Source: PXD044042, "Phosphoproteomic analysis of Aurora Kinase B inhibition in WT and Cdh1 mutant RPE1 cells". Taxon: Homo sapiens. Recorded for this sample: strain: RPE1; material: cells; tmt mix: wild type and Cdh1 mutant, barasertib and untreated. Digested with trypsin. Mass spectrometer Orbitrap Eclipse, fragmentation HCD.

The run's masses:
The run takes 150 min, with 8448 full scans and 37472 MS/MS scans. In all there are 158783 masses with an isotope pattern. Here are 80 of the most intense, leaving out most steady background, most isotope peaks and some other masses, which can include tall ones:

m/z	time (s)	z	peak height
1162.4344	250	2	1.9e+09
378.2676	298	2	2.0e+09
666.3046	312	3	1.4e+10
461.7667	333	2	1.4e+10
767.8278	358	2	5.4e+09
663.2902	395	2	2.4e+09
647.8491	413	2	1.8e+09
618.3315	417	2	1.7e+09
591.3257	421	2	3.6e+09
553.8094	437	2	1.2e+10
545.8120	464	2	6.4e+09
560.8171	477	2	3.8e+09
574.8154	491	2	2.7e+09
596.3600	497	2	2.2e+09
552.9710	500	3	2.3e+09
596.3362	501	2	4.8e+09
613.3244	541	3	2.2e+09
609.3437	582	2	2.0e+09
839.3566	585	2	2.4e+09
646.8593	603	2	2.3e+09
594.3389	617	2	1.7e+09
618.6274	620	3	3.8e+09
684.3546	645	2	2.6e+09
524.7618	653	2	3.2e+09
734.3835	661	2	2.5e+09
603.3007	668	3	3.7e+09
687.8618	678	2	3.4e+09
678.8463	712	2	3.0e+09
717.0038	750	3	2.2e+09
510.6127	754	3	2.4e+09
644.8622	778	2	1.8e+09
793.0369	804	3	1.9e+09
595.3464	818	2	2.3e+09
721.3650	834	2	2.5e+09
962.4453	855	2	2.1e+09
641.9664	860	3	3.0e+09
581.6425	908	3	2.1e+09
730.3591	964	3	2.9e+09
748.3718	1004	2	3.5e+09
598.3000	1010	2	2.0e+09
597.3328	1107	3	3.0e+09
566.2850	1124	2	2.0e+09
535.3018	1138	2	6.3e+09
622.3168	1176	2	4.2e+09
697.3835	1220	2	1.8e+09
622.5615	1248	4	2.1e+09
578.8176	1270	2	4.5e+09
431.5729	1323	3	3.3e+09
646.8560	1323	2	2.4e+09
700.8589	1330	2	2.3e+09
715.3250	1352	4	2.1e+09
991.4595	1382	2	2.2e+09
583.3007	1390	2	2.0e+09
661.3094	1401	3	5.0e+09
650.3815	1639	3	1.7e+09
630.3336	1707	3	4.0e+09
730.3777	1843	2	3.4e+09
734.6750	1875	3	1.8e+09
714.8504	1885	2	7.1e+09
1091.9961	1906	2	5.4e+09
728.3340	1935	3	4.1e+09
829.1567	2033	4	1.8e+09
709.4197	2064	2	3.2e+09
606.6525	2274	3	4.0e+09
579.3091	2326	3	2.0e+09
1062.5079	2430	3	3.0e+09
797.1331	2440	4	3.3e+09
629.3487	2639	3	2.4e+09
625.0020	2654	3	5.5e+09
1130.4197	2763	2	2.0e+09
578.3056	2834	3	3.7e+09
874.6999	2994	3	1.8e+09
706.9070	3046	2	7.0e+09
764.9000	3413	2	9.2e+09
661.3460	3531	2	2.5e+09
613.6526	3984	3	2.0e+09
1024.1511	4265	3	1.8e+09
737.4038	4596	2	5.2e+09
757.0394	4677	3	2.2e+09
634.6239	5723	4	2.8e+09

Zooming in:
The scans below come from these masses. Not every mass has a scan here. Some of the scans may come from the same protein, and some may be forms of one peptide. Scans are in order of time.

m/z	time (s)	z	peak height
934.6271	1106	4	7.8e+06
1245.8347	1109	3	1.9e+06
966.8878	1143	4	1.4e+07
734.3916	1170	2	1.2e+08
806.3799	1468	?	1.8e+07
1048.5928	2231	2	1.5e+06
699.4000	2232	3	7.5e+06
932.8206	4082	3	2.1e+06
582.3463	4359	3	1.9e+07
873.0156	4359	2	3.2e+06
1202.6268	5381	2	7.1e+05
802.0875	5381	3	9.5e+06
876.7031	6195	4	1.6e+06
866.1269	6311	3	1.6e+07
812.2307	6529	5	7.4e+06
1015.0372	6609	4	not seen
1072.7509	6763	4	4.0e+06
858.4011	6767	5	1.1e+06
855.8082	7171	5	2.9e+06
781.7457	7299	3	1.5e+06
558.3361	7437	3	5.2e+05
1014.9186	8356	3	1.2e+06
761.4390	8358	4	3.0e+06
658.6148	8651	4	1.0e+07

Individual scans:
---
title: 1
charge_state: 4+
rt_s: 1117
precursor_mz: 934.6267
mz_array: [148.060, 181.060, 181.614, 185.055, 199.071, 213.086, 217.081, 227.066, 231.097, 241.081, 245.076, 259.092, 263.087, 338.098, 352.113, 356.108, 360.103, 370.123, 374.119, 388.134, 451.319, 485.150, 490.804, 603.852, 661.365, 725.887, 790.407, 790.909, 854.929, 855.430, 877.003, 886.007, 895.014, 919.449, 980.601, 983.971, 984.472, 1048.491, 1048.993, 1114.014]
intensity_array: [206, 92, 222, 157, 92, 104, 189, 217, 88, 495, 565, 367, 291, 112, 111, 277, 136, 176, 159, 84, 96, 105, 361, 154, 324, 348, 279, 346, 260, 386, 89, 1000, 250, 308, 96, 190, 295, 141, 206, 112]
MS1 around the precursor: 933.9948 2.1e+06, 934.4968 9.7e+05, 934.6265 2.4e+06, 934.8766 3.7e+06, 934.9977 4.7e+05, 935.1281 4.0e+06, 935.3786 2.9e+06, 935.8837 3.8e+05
Best match: [TMTpro]-K[TMTpro]NEPEDEEEEEEEEDEDEEEEDEDE
P(correct): 90%
Other contenders: none in contention
From: High mobility group protein B2 (HMGB2, P26583)
Interpreted peaks: y1 = 148.060 | y2-H2O = 245.076 | y2 = 263.087 | internal-DED = 360.103 | internal-EEE-H2O = 370.123 | y3-H2O = 374.119 | internal-EEE = 388.134 | b3++ = 490.804 | b5++ = 603.852 | b6++ = 661.365 | b7++ = 725.887 | b8++ = 790.407 | b8++ iso1 = 790.909 | b9++ = 854.929 | b9++ iso1 = 855.430 | b10++ = 919.449 | b3 = 980.601 | b11++ = 983.971 | b11++ iso1 = 984.472 | b12++ = 1048.491 | b12++ iso1 = 1048.993

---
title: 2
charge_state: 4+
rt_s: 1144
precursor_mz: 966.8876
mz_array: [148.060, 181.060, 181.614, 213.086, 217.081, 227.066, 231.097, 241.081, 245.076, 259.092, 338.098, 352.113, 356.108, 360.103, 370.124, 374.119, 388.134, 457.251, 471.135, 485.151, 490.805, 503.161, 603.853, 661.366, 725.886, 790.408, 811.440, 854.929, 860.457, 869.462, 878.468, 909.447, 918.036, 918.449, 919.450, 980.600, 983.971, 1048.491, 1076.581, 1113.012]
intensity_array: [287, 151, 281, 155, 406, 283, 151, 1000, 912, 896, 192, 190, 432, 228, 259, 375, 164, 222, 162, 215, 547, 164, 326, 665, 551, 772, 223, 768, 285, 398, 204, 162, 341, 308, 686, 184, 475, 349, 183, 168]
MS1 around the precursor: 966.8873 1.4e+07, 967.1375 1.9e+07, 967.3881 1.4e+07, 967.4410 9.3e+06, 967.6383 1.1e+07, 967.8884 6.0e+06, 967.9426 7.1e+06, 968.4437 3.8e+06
Relative to scan 1, this peptide measures about 129.04 Da heavier. Recurring here: scan 1's b6++, b7++, b8++, b9++, b10++, b11++, b12++ and y1.
Best match: [TMTpro]-K[TMTpro]NEPEDEEEEEEEEDEDEEEEDEDEE
P(correct): 90%
Other contenders: none in contention
From: High mobility group protein B2 (HMGB2, P26583)
Interpreted peaks: y1 = 148.060 | internal-ED-CO = 217.081 | internal-ED-H2O = 227.066 | internal-ED = 245.076 | y2-H2O = 259.092 | internal-DED = 360.103 | internal-EEE-H2O = 370.124 | y3-H2O = 374.119 | internal-EEE = 388.134 | b3++ = 490.805 | y4-H2O = 503.161 | b5++ = 603.853 | b6++ = 661.366 | b7++ = 725.886 | b8++ = 790.408 | b9++ = 854.929 | b10++ = 919.450 | b3 = 980.600 | b11++ = 983.971 | b12++ = 1048.491 | b13++ = 1113.012

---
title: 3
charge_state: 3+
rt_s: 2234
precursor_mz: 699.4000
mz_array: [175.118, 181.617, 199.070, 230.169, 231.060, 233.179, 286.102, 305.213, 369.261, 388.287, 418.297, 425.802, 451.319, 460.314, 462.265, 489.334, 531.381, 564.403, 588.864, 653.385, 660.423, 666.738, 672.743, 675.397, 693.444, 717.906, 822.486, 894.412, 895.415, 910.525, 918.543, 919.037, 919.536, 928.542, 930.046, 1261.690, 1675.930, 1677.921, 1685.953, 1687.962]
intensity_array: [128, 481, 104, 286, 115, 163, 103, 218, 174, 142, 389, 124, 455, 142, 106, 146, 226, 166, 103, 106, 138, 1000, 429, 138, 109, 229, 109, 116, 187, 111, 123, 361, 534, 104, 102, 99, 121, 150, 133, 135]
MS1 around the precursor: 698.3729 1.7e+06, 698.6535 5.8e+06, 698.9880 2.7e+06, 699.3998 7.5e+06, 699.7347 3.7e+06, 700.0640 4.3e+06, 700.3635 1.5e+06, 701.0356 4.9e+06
Best match: [TMTpro]-K[TMTpro]LS[Phospho]EQEELK[TMTpro]
P(correct): 99%
Other contenders: none in contention
From: Structural maintenance of chromosomes flexible hinge domain-containing protein 1 (SMCHD1, A6NHR9)
Interpreted peaks: tag ion = 305.213 | b1++ = 369.261 | b2++ = 425.802 | y1 = 451.319 | b3-H3PO4++ = 460.314 | y2 = 564.403 | b5-H3PO4++ = 588.864 | b6-H3PO4++ = 653.385 | p-H3PO4+++ = 666.738 | y3 = 693.444 | b7-H3PO4++ = 717.906 | y4 = 822.486 | y8-H3PO4 = 1261.690

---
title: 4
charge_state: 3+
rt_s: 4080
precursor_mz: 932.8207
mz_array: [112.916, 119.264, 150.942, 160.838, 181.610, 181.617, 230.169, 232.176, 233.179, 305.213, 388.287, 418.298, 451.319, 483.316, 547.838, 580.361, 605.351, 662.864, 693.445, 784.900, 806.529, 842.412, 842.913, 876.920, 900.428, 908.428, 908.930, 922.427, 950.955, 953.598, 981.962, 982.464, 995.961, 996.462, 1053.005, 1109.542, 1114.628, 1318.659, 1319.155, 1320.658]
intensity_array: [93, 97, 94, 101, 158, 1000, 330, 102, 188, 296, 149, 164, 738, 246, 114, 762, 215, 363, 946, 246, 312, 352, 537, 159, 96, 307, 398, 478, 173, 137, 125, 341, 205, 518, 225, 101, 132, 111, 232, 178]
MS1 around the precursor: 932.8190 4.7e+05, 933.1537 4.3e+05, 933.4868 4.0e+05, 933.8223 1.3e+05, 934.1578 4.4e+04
Best match: [TMTpro]-LK[TMTpro]DEDDEDDC[Carbamidomethyl]FILEK[TMTpro]
P(correct): 99%
Other contenders: none in contention
From: Structural maintenance of chromosomes flexible hinge domain-containing protein 1 (SMCHD1, A6NHR9)
Interpreted peaks: tag ion = 305.213 | b1 = 418.298 | y1 = 451.319 | b3++ = 483.316 | b4++ = 547.838 | y2 = 580.361 | b5++ = 605.351 | b6++ = 662.864 | y3 = 693.445 | b8++ = 784.900 | y4 = 806.529 | b9++ = 842.412 | b9++ iso1 = 842.913 | b10++ = 922.427 | y5 = 953.598 | b11++ = 995.961

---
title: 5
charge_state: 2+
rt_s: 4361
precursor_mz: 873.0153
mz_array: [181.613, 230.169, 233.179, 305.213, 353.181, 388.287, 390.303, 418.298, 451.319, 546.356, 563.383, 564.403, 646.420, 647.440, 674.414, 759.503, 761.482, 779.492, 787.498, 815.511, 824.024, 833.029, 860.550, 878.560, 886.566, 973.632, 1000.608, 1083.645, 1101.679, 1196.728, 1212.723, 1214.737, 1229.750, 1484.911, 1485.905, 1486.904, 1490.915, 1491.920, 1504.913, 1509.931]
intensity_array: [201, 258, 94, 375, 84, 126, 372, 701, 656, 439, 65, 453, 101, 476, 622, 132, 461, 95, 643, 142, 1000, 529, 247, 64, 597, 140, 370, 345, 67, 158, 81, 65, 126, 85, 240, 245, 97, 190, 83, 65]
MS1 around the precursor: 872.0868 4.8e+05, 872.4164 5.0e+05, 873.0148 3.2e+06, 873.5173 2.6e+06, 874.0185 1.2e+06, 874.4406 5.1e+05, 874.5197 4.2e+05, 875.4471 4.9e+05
Best match: [TMTpro]-IQQLVNT[Phospho]LK[TMTpro]
P(correct): 99%
Other contenders: none in contention
From: Disco-interacting protein 2 homolog C (DIP2C, Q9Y2E4)
Interpreted peaks: tag ion = 305.213 | a1 = 390.303 | b1 = 418.298 | y1 = 451.319 | b2 = 546.356 | y2 = 564.403 | a3 = 646.420 | y3-H3PO4 = 647.440 | b3 = 674.414 | a4 = 759.503 | y4-H3PO4 = 761.482 | b4 = 787.498 | p-H3PO4++ = 824.024 | y5-H3PO4 = 860.550 | b5 = 886.566 | y6-H3PO4 = 973.632 | b6 = 1000.608 | b7-H3PO4 = 1083.645 | b8-H3PO4 = 1196.728 | y8-H3PO4 = 1229.750

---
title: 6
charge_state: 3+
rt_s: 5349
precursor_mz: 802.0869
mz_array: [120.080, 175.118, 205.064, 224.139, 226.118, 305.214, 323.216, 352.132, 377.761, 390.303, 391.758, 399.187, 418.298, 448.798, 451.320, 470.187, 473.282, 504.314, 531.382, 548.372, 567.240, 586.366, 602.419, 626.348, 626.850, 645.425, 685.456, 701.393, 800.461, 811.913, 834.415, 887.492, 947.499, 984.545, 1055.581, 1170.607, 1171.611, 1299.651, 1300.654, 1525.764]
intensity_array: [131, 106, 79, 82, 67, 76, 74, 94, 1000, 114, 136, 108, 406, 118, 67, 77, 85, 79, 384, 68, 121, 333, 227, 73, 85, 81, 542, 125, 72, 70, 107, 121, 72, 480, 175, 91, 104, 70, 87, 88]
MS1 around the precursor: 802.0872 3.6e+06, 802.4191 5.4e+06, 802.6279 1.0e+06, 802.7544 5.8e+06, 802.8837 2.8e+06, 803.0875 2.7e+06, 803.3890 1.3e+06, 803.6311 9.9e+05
Best match: [TMTpro]-ILAT[Phospho]PPQEDAPSVDIANIR
P(correct): 99%
Other contenders: none in contention
From: Transketolase (TKT, P29401)
Interpreted peaks: y1 = 175.118 | internal-PQ = 226.118 | tag ion = 305.214 | a1 = 390.303 | internal-PSVD = 399.187 | b1 = 418.298 | internal-PQED = 470.187 | y4 = 473.282 | b2 = 531.382 | internal-PPQED = 567.240 | y5 = 586.366 | b3 = 602.419 | b4-H3PO4 = 685.456 | y6 = 701.393 | y7 = 800.461 | y8 = 887.492 | y9 = 984.545 | y10 = 1055.581 | y11 = 1170.607 | y11 iso1 = 1171.611 | y12 = 1299.651 | y12 iso1 = 1300.654

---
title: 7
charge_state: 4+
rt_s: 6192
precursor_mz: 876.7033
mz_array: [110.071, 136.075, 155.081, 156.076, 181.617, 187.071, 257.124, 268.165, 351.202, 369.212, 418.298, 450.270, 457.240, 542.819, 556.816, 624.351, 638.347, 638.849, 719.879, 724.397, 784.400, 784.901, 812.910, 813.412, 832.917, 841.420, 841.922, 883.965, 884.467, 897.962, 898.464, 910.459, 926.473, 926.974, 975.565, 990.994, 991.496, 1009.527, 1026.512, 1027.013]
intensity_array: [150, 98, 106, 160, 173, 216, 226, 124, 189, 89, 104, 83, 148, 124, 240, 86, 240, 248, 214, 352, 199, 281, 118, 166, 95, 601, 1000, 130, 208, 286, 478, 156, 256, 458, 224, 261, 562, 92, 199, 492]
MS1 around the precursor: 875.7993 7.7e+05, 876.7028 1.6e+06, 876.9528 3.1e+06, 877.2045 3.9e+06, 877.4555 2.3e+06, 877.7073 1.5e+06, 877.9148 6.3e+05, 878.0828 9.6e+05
Best match: [TMTpro]-ILTVEDHYYEGGIGEAVSSAVVGEPGITVTH
P(correct): 99%
Other contenders: none in contention
From: Transketolase (TKT, P29401)
Interpreted peaks: Imm-H = 110.071 | Imm-Y = 136.075 | internal-PG = 155.081 | y1 = 156.076 | internal-EG = 187.071 | y2 = 257.124 | internal-PGI = 268.165 | internal-PGIT = 369.212 | b1 = 418.298 | y4 = 457.240 | b7++ = 556.816 | b8++ = 638.347 | b8++ iso1 = 638.849 | b9++ = 719.879 | y7 = 724.397 | b10++ = 784.400 | b10++ iso1 = 784.901 | b11++ = 812.910 | b11++ iso1 = 813.412 | b12++ = 841.420 | b12++ iso1 = 841.922 | b13++ = 897.962 | b13++ iso1 = 898.464 | y9 = 910.459 | b14++ = 926.473 | b14++ iso1 = 926.974 | b6 = 975.565 | b15++ = 990.994 | b15++ iso1 = 991.496 | y10 = 1009.527 | b16++ = 1026.512

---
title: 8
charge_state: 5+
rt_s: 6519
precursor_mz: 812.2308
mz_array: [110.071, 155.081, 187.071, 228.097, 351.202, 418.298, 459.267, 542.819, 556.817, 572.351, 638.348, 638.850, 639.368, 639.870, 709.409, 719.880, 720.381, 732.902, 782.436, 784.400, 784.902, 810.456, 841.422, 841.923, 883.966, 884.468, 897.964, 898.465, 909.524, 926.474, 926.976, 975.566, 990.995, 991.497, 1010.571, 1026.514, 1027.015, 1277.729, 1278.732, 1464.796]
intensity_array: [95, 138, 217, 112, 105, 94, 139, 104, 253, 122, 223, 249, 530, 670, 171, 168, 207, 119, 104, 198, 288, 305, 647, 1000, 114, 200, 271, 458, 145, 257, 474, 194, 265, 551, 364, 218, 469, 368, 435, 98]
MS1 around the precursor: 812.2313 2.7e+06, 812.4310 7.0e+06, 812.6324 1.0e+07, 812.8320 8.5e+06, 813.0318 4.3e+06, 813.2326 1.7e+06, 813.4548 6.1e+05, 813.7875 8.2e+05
Against scan 7, the neutral mass is about 553.33 Da heavier. Shared peaks include scan 7's b8++, b9++, b10++, b12++, b13++, b14++, b15++ and b16++. Moved by the same mass: that scan's y1 to 709.409 (y6 here), y2 to 810.456 (y7 here), y4 to 1010.571 (y9 here), y7 to 1277.729 (y12 here).
Best match: [TMTpro]-ILTVEDHYYEGGIGEAVSSAVVGEPGITVTHLAVNR
P(correct): 99%
Other contenders: none in contention
From: Transketolase (TKT, P29401)
Interpreted peaks: Imm-H = 110.071 | internal-PG = 155.081 | internal-EG = 187.071 | b1 = 418.298 | y4 = 459.267 | b7++ = 556.817 | y5 = 572.351 | b8++ = 638.348 | b8++ iso1 = 638.850 | y12++ = 639.368 | y12++ iso1 = 639.870 | y6 = 709.409 | b9++ = 719.880 | b9++ iso1 = 720.381 | b10++ = 784.400 | b10++ iso1 = 784.902 | y7 = 810.456 | b12++ = 841.422 | b12++ iso1 = 841.923 | b13++ = 897.964 | b13++ iso1 = 898.465 | y8 = 909.524 | b14++ = 926.474 | b14++ iso1 = 926.976 | b6 = 975.566 | b15++ = 990.995 | b15++ iso1 = 991.497 | y9 = 1010.571 | b16++ = 1026.514 | b16++ iso1 = 1027.015 | y12 = 1277.729 | y12 iso1 = 1278.732

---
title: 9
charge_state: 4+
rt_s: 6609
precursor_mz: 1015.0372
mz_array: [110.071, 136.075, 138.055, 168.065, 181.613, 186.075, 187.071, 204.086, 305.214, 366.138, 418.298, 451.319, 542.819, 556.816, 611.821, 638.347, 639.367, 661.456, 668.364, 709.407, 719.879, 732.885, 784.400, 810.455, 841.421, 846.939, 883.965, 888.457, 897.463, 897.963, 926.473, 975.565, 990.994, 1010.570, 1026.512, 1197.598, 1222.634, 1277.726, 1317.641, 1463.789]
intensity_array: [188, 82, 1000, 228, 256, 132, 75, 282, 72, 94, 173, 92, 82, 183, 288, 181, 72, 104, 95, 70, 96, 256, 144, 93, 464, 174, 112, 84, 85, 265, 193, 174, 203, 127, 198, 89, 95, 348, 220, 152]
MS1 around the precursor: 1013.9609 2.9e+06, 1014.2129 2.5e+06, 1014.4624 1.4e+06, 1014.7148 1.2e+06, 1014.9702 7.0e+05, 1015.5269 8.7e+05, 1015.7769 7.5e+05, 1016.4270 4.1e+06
The same neutral mass as scan 8, at another charge. The peaks in common include that scan's b14++, b15++, b16++, y6, y7, y9, y12 and y12++.
Best match: [TMTpro]-ILTVEDHYYEGGIGEAVSSAVVGEPGITVTHLAVNR
P(correct): 90%
Other contenders: none in contention
From: Transketolase (TKT, P29401)
Interpreted peaks: Imm-H = 110.071 | Imm-Y = 136.075 | internal-EG = 187.071 | tag ion = 305.214 | b1 = 418.298 | b7++ = 556.816 | b8++ = 638.347 | y12++ = 639.367 | y6 = 709.407 | b9++ = 719.879 | b10++ = 784.400 | y7 = 810.455 | b12++ = 841.421 | b13++ = 897.963 | b14++ = 926.473 | b6 = 975.565 | b15++ = 990.994 | y9 = 1010.570 | b16++ = 1026.512 | y12 = 1277.726 | y14 = 1463.789

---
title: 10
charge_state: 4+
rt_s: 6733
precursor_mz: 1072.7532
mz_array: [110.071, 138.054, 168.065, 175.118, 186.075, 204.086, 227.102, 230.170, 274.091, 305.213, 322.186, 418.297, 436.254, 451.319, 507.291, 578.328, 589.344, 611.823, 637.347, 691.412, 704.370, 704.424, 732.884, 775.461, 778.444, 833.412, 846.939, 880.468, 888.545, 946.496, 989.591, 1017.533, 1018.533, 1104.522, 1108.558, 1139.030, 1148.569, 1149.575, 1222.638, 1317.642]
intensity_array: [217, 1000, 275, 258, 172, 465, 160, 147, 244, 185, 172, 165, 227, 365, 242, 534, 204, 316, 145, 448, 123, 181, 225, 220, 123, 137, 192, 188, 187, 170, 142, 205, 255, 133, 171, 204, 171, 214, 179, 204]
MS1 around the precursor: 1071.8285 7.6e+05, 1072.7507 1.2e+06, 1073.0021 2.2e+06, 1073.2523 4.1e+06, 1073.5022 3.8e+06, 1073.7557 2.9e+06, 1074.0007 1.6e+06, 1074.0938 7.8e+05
Best match: [TMTpro]-MAAISESNINLC[Carbamidomethyl]GSHC[Carbamidomethyl]GVSIGEDGPSQM[Oxidation]ALEDLAMFR
P(correct): 85%
Other contenders: none of these (prob. 15%)
From: Transketolase (TKT, P29401)
Interpreted peaks: Imm-H = 110.071 | y1 = 175.118 | tag ion = 305.213 | y2 = 322.186 | b1 = 436.254 | b2 = 507.291 | b3 = 578.328 | y5 = 637.347 | b4 = 691.412 | b5 = 778.444 | b8 = 1108.558 | y10-CH4SO = 1148.569 | y10-CH4SO iso1 = 1149.575

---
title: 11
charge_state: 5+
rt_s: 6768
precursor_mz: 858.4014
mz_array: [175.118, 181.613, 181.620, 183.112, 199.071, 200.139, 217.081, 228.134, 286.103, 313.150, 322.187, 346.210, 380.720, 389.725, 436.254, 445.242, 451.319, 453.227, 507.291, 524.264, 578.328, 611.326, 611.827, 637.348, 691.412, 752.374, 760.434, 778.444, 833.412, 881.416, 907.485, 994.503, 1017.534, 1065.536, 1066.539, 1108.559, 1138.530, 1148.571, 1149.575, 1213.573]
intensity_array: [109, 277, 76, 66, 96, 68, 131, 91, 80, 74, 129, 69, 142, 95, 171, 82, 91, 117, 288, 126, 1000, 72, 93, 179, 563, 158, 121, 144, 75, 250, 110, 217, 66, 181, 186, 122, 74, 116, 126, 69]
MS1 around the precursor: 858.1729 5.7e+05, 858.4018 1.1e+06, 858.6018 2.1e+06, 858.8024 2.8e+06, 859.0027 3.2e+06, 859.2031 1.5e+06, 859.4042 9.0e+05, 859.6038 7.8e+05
The same neutral mass as scan 10, in a different charge state. Shared peaks include scan 10's b2, b3, b4, b5, b8, y1, y2 and y5.
Best match: [TMTpro]-MAAISESNINLC[Carbamidomethyl]GSHC[Carbamidomethyl]GVSIGEDGPSQM[Oxidation]ALEDLAMFR
P(correct): 90%
Other contenders: none in contention
From: Transketolase (TKT, P29401)
Interpreted peaks: y1 = 175.118 | internal-SE-H2O = 199.071 | internal-NI-CO = 200.139 | internal-SE = 217.081 | internal-NI = 228.134 | internal-PSQ = 313.150 | y2 = 322.187 | b1 = 436.254 | y3 = 453.227 | b2 = 507.291 | y4 = 524.264 | b3 = 578.328 | y5 = 637.348 | b4 = 691.412 | y6 = 752.374 | b5-H2O = 760.434 | b5 = 778.444 | y7 = 881.416 | b6 = 907.485 | y9 = 1065.536 | y9 iso1 = 1066.539 | b8 = 1108.559 | b19-NH3++ = 1138.530 | y10-CH4SO = 1148.571 | y10-CH4SO iso1 = 1149.575

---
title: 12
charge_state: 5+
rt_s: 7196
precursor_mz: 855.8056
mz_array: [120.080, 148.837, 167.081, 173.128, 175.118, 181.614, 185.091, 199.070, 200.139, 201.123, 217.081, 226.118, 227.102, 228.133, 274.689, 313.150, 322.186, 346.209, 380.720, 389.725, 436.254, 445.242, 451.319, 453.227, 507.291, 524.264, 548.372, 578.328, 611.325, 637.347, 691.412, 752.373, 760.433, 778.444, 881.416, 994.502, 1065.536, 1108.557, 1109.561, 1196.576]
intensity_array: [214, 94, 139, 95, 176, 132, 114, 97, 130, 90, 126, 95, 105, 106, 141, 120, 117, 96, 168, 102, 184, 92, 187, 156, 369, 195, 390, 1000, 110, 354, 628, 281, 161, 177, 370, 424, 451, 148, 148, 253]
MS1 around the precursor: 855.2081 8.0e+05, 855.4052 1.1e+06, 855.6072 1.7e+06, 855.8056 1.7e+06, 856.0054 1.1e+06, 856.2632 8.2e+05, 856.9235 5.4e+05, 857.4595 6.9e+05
Best match: [TMTpro]-MAAISESNINLC[Carbamidomethyl]GSHC[Carbamidomethyl]GVSIGEDGPSQMALEDLAMFR isolated at M+3
P(correct): 90%
Other contenders: none in contention
From: Transketolase (TKT, P29401)
Interpreted peaks: Imm-F = 120.080 | internal-PS-H2O = 167.081 | internal-IS-CO = 173.128 | y1 = 175.118 | internal-PS = 185.091 | internal-SE-H2O = 199.070 | internal-NI-CO = 200.139 | internal-IS = 201.123 | internal-SE = 217.081 | internal-NI = 228.133 | internal-PSQ = 313.150 | y2 = 322.186 | b1 = 436.254 | y3 = 453.227 | b2 = 507.291 | y4 = 524.264 | b3 = 578.328 | y5 = 637.347 | b4 = 691.412 | y6 = 752.373 | b5-H2O = 760.433 | b5 = 778.444 | y7 = 881.416 | y9 = 1065.536 | b8 = 1108.557 | b8 iso1 = 1109.561 | y10 = 1196.576

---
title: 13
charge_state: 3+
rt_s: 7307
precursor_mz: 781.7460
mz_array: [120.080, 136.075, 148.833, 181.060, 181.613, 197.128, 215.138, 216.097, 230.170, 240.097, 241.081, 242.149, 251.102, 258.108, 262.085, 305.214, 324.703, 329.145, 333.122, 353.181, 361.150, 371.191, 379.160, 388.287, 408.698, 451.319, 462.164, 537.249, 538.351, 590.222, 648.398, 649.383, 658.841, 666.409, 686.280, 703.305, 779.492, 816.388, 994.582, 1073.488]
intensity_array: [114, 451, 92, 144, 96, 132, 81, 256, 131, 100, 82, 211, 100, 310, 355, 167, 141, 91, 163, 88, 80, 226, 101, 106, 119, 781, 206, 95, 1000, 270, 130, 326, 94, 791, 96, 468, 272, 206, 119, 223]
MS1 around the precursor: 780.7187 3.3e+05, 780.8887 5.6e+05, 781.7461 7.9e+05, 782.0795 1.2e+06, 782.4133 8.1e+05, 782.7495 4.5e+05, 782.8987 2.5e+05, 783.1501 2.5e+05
Best match: NM[Oxidation]AEQIIQEIYSQIQSK[TMTpro]
P(correct): 99%
Other contenders: none in contention
From: Transketolase (TKT, P29401)
Interpreted peaks: Imm-Y = 136.075 | internal-SQ = 216.097 | internal-EQ-H2O = 240.097 | internal-QI = 242.149 | internal-YS = 251.102 | internal-EQ = 258.108 | b2 = 262.085 | tag ion = 305.214 | y3-H2O++ = 324.703 | internal-AEQ = 329.145 | b3 = 333.122 | internal-EQI-H2O = 353.181 | internal-YSQ-H2O = 361.150 | internal-EQI = 371.191 | internal-YSQ = 379.160 | y1 = 451.319 | b4 = 462.164 | y2 = 538.351 | b5 = 590.222 | y3-H2O = 648.398 | y3-NH3 = 649.383 | y3 = 666.409 | b6-NH3 = 686.280 | b6 = 703.305 | y4 = 779.492 | b7 = 816.388 | y6 = 994.582 | b9 = 1073.488

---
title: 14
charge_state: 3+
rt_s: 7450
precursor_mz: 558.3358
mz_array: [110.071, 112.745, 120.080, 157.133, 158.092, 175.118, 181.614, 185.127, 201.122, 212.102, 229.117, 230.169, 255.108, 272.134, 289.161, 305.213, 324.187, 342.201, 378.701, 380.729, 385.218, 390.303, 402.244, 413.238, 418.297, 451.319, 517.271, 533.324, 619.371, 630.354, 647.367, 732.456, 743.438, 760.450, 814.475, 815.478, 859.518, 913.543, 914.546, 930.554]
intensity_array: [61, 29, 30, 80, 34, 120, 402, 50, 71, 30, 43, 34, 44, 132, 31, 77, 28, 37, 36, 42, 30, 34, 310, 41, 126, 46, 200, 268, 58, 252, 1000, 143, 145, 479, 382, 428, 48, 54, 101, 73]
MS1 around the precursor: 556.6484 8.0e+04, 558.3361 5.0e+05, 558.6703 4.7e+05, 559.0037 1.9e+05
Best match: [TMTpro]-LDNLVAILDINR
P(correct): 99%
Other contenders: none in contention
From: Transketolase (TKT, P29401)
Interpreted peaks: internal-AI-CO = 157.133 | y1-NH3 = 158.092 | y1 = 175.118 | internal-AI = 185.127 | internal-LD-CO = 201.122 | internal-LD = 229.117 | y2-NH3 = 272.134 | y2 = 289.161 | tag ion = 305.213 | internal-ILD = 342.201 | y3-NH3 = 385.218 | a1 = 390.303 | y3 = 402.244 | internal-AILD = 413.238 | b1 = 418.297 | y4 = 517.271 | b2 = 533.324 | a3 = 619.371 | y5 = 630.354 | b3 = 647.367 | a4 = 732.456 | y6 = 743.438 | b4 = 760.450 | y7 = 814.475 | b5 = 859.518 | y8 = 913.543 | b6 = 930.554

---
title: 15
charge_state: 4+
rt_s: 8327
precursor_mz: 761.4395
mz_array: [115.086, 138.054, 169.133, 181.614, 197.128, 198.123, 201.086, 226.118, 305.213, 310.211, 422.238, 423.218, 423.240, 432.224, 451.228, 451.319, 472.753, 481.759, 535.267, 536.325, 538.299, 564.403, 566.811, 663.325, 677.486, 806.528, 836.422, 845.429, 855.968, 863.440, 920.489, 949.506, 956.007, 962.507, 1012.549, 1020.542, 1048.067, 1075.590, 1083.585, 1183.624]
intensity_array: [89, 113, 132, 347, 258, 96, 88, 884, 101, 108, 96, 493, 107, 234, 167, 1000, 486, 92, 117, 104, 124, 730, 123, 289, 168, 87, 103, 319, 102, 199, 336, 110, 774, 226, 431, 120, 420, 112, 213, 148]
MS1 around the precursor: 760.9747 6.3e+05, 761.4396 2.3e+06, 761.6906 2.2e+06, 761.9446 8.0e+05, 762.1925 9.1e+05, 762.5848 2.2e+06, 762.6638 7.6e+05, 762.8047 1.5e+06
Best match: [TMTpro]-DDQVTVIGAGVTLHEALAAAELLK[TMTpro]
P(correct): 99%
Other contenders: none in contention
From: Transketolase (TKT, P29401)
Interpreted peaks: internal-EA = 201.086 | tag ion = 305.213 | internal-LHEA = 451.228 | y1 = 451.319 | b2 = 535.267 | y2 = 564.403 | b3 = 663.325 | y3 = 677.486 | y4 = 806.528 | b5-H2O = 845.429 | b14++ = 855.968 | b5 = 863.440 | b15++ = 920.489 | b16++ = 956.007 | b6 = 962.507 | b17++ = 1012.549 | b18++ = 1048.067 | b7 = 1075.590 | b19++ = 1083.585 | b21++ = 1183.624

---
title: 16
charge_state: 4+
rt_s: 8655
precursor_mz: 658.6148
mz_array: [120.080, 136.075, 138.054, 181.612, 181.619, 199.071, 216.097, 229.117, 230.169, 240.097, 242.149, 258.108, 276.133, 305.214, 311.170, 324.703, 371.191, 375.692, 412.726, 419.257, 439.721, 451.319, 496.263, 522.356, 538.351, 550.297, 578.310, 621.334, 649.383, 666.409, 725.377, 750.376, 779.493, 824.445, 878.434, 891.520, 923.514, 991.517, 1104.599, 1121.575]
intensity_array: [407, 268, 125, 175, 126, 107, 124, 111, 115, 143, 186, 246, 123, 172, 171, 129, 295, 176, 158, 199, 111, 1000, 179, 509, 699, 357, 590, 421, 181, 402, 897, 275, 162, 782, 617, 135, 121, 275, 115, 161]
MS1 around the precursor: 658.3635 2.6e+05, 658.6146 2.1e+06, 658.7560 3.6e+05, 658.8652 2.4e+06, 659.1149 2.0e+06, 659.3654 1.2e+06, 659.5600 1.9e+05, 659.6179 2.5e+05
Compared with scan 13, the neutral mass is about 288.21 Da heavier. Recurring here: that scan's y1, y2, y3 and y4. Moved by the same mass: scan 13's b2 to 550.297, b3 to 621.334, b4 to 750.376, b5 to 878.434, b6 to 991.517.
Best match: [TMTpro]-NMAEQIIQEIYSQIQSK[TMTpro]
P(correct): 99%
Other contenders: none in contention
From: Transketolase (TKT, P29401)
Interpreted peaks: Imm-Y = 136.075 | internal-SQ = 216.097 | internal-EQ-H2O = 240.097 | internal-QI = 242.149 | internal-EQ = 258.108 | tag ion = 305.214 | y3-H2O++ = 324.703 | internal-EQI = 371.191 | b1 = 419.257 | y1 = 451.319 | y2 = 538.351 | b2 = 550.297 | b3 = 621.334 | y3-NH3 = 649.383 | y3 = 666.409 | b4 = 750.376 | y4 = 779.493 | b5 = 878.434 | b6 = 991.517 | b7 = 1104.599

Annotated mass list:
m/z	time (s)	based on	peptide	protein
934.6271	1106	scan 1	[TMTpro]-K[TMTpro]NEPEDEEEEEEEEDEDEEEEDEDE	HMGB2
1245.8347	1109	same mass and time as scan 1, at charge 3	[TMTpro]-K[TMTpro]NEPEDEEEEEEEEDEDEEEEDEDE	HMGB2
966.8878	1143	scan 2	[TMTpro]-K[TMTpro]NEPEDEEEEEEEEDEDEEEEDEDEE	HMGB2
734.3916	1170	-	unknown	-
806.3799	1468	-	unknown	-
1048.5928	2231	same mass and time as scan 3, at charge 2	[TMTpro]-K[TMTpro]LS[Phospho]EQEELK[TMTpro]	SMCHD1
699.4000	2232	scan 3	[TMTpro]-K[TMTpro]LS[Phospho]EQEELK[TMTpro]	SMCHD1
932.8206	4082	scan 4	[TMTpro]-LK[TMTpro]DEDDEDDC[Carbamidomethyl]FILEK[TMTpro]	SMCHD1
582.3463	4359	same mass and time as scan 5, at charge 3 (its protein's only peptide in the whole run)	[TMTpro]-IQQLVNT[Phospho]LK[TMTpro]	DIP2C (rests on one peptide)
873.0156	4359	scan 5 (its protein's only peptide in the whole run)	[TMTpro]-IQQLVNT[Phospho]LK[TMTpro]	DIP2C (rests on one peptide)
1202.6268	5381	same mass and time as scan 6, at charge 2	[TMTpro]-ILAT[Phospho]PPQEDAPSVDIANIR	TKT
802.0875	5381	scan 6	[TMTpro]-ILAT[Phospho]PPQEDAPSVDIANIR	TKT
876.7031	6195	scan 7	[TMTpro]-ILTVEDHYYEGGIGEAVSSAVVGEPGITVTH	TKT
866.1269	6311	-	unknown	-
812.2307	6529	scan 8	[TMTpro]-ILTVEDHYYEGGIGEAVSSAVVGEPGITVTHLAVNR	TKT
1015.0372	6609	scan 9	[TMTpro]-ILTVEDHYYEGGIGEAVSSAVVGEPGITVTHLAVNR	TKT
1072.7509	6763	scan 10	[TMTpro]-MAAISESNINLC[Carbamidomethyl]GSHC[Carbamidomethyl]GVSIGEDGPSQM[Oxidation]ALEDLAMFR	TKT
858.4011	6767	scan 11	[TMTpro]-MAAISESNINLC[Carbamidomethyl]GSHC[Carbamidomethyl]GVSIGEDGPSQM[Oxidation]ALEDLAMFR	TKT
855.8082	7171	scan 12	[TMTpro]-MAAISESNINLC[Carbamidomethyl]GSHC[Carbamidomethyl]GVSIGEDGPSQMALEDLAMFR isolated at M+3	TKT
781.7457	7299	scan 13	NM[Oxidation]AEQIIQEIYSQIQSK[TMTpro]	TKT
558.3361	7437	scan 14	[TMTpro]-LDNLVAILDINR	TKT
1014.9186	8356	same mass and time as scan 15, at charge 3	[TMTpro]-DDQVTVIGAGVTLHEALAAAELLK[TMTpro]	TKT
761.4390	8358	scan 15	[TMTpro]-DDQVTVIGAGVTLHEALAAAELLK[TMTpro]	TKT
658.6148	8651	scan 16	[TMTpro]-NMAEQIIQEIYSQIQSK[TMTpro]	TKT

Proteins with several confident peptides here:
- Scans 1 and 2: 2 peptides of High mobility group protein B2 (HMGB2, P26583). These scans cover residues 184-209 of its 209 residues.
- Scans 3 and 4: 2 peptides of Structural maintenance of chromosomes flexible hinge domain-containing protein 1 (SMCHD1, A6NHR9). These scans cover residues 449-463 and 1695-1703 of its 2005 residues.
- Scans 6, 7, 8, 9, 10, 11, 12, 13, 14, 15 and 16: 7 peptides of Transketolase (TKT, P29401). These scans cover residues 175-186, 265-281, 284-302, 402-438, 500-523 and 556-591 of its 623 residues.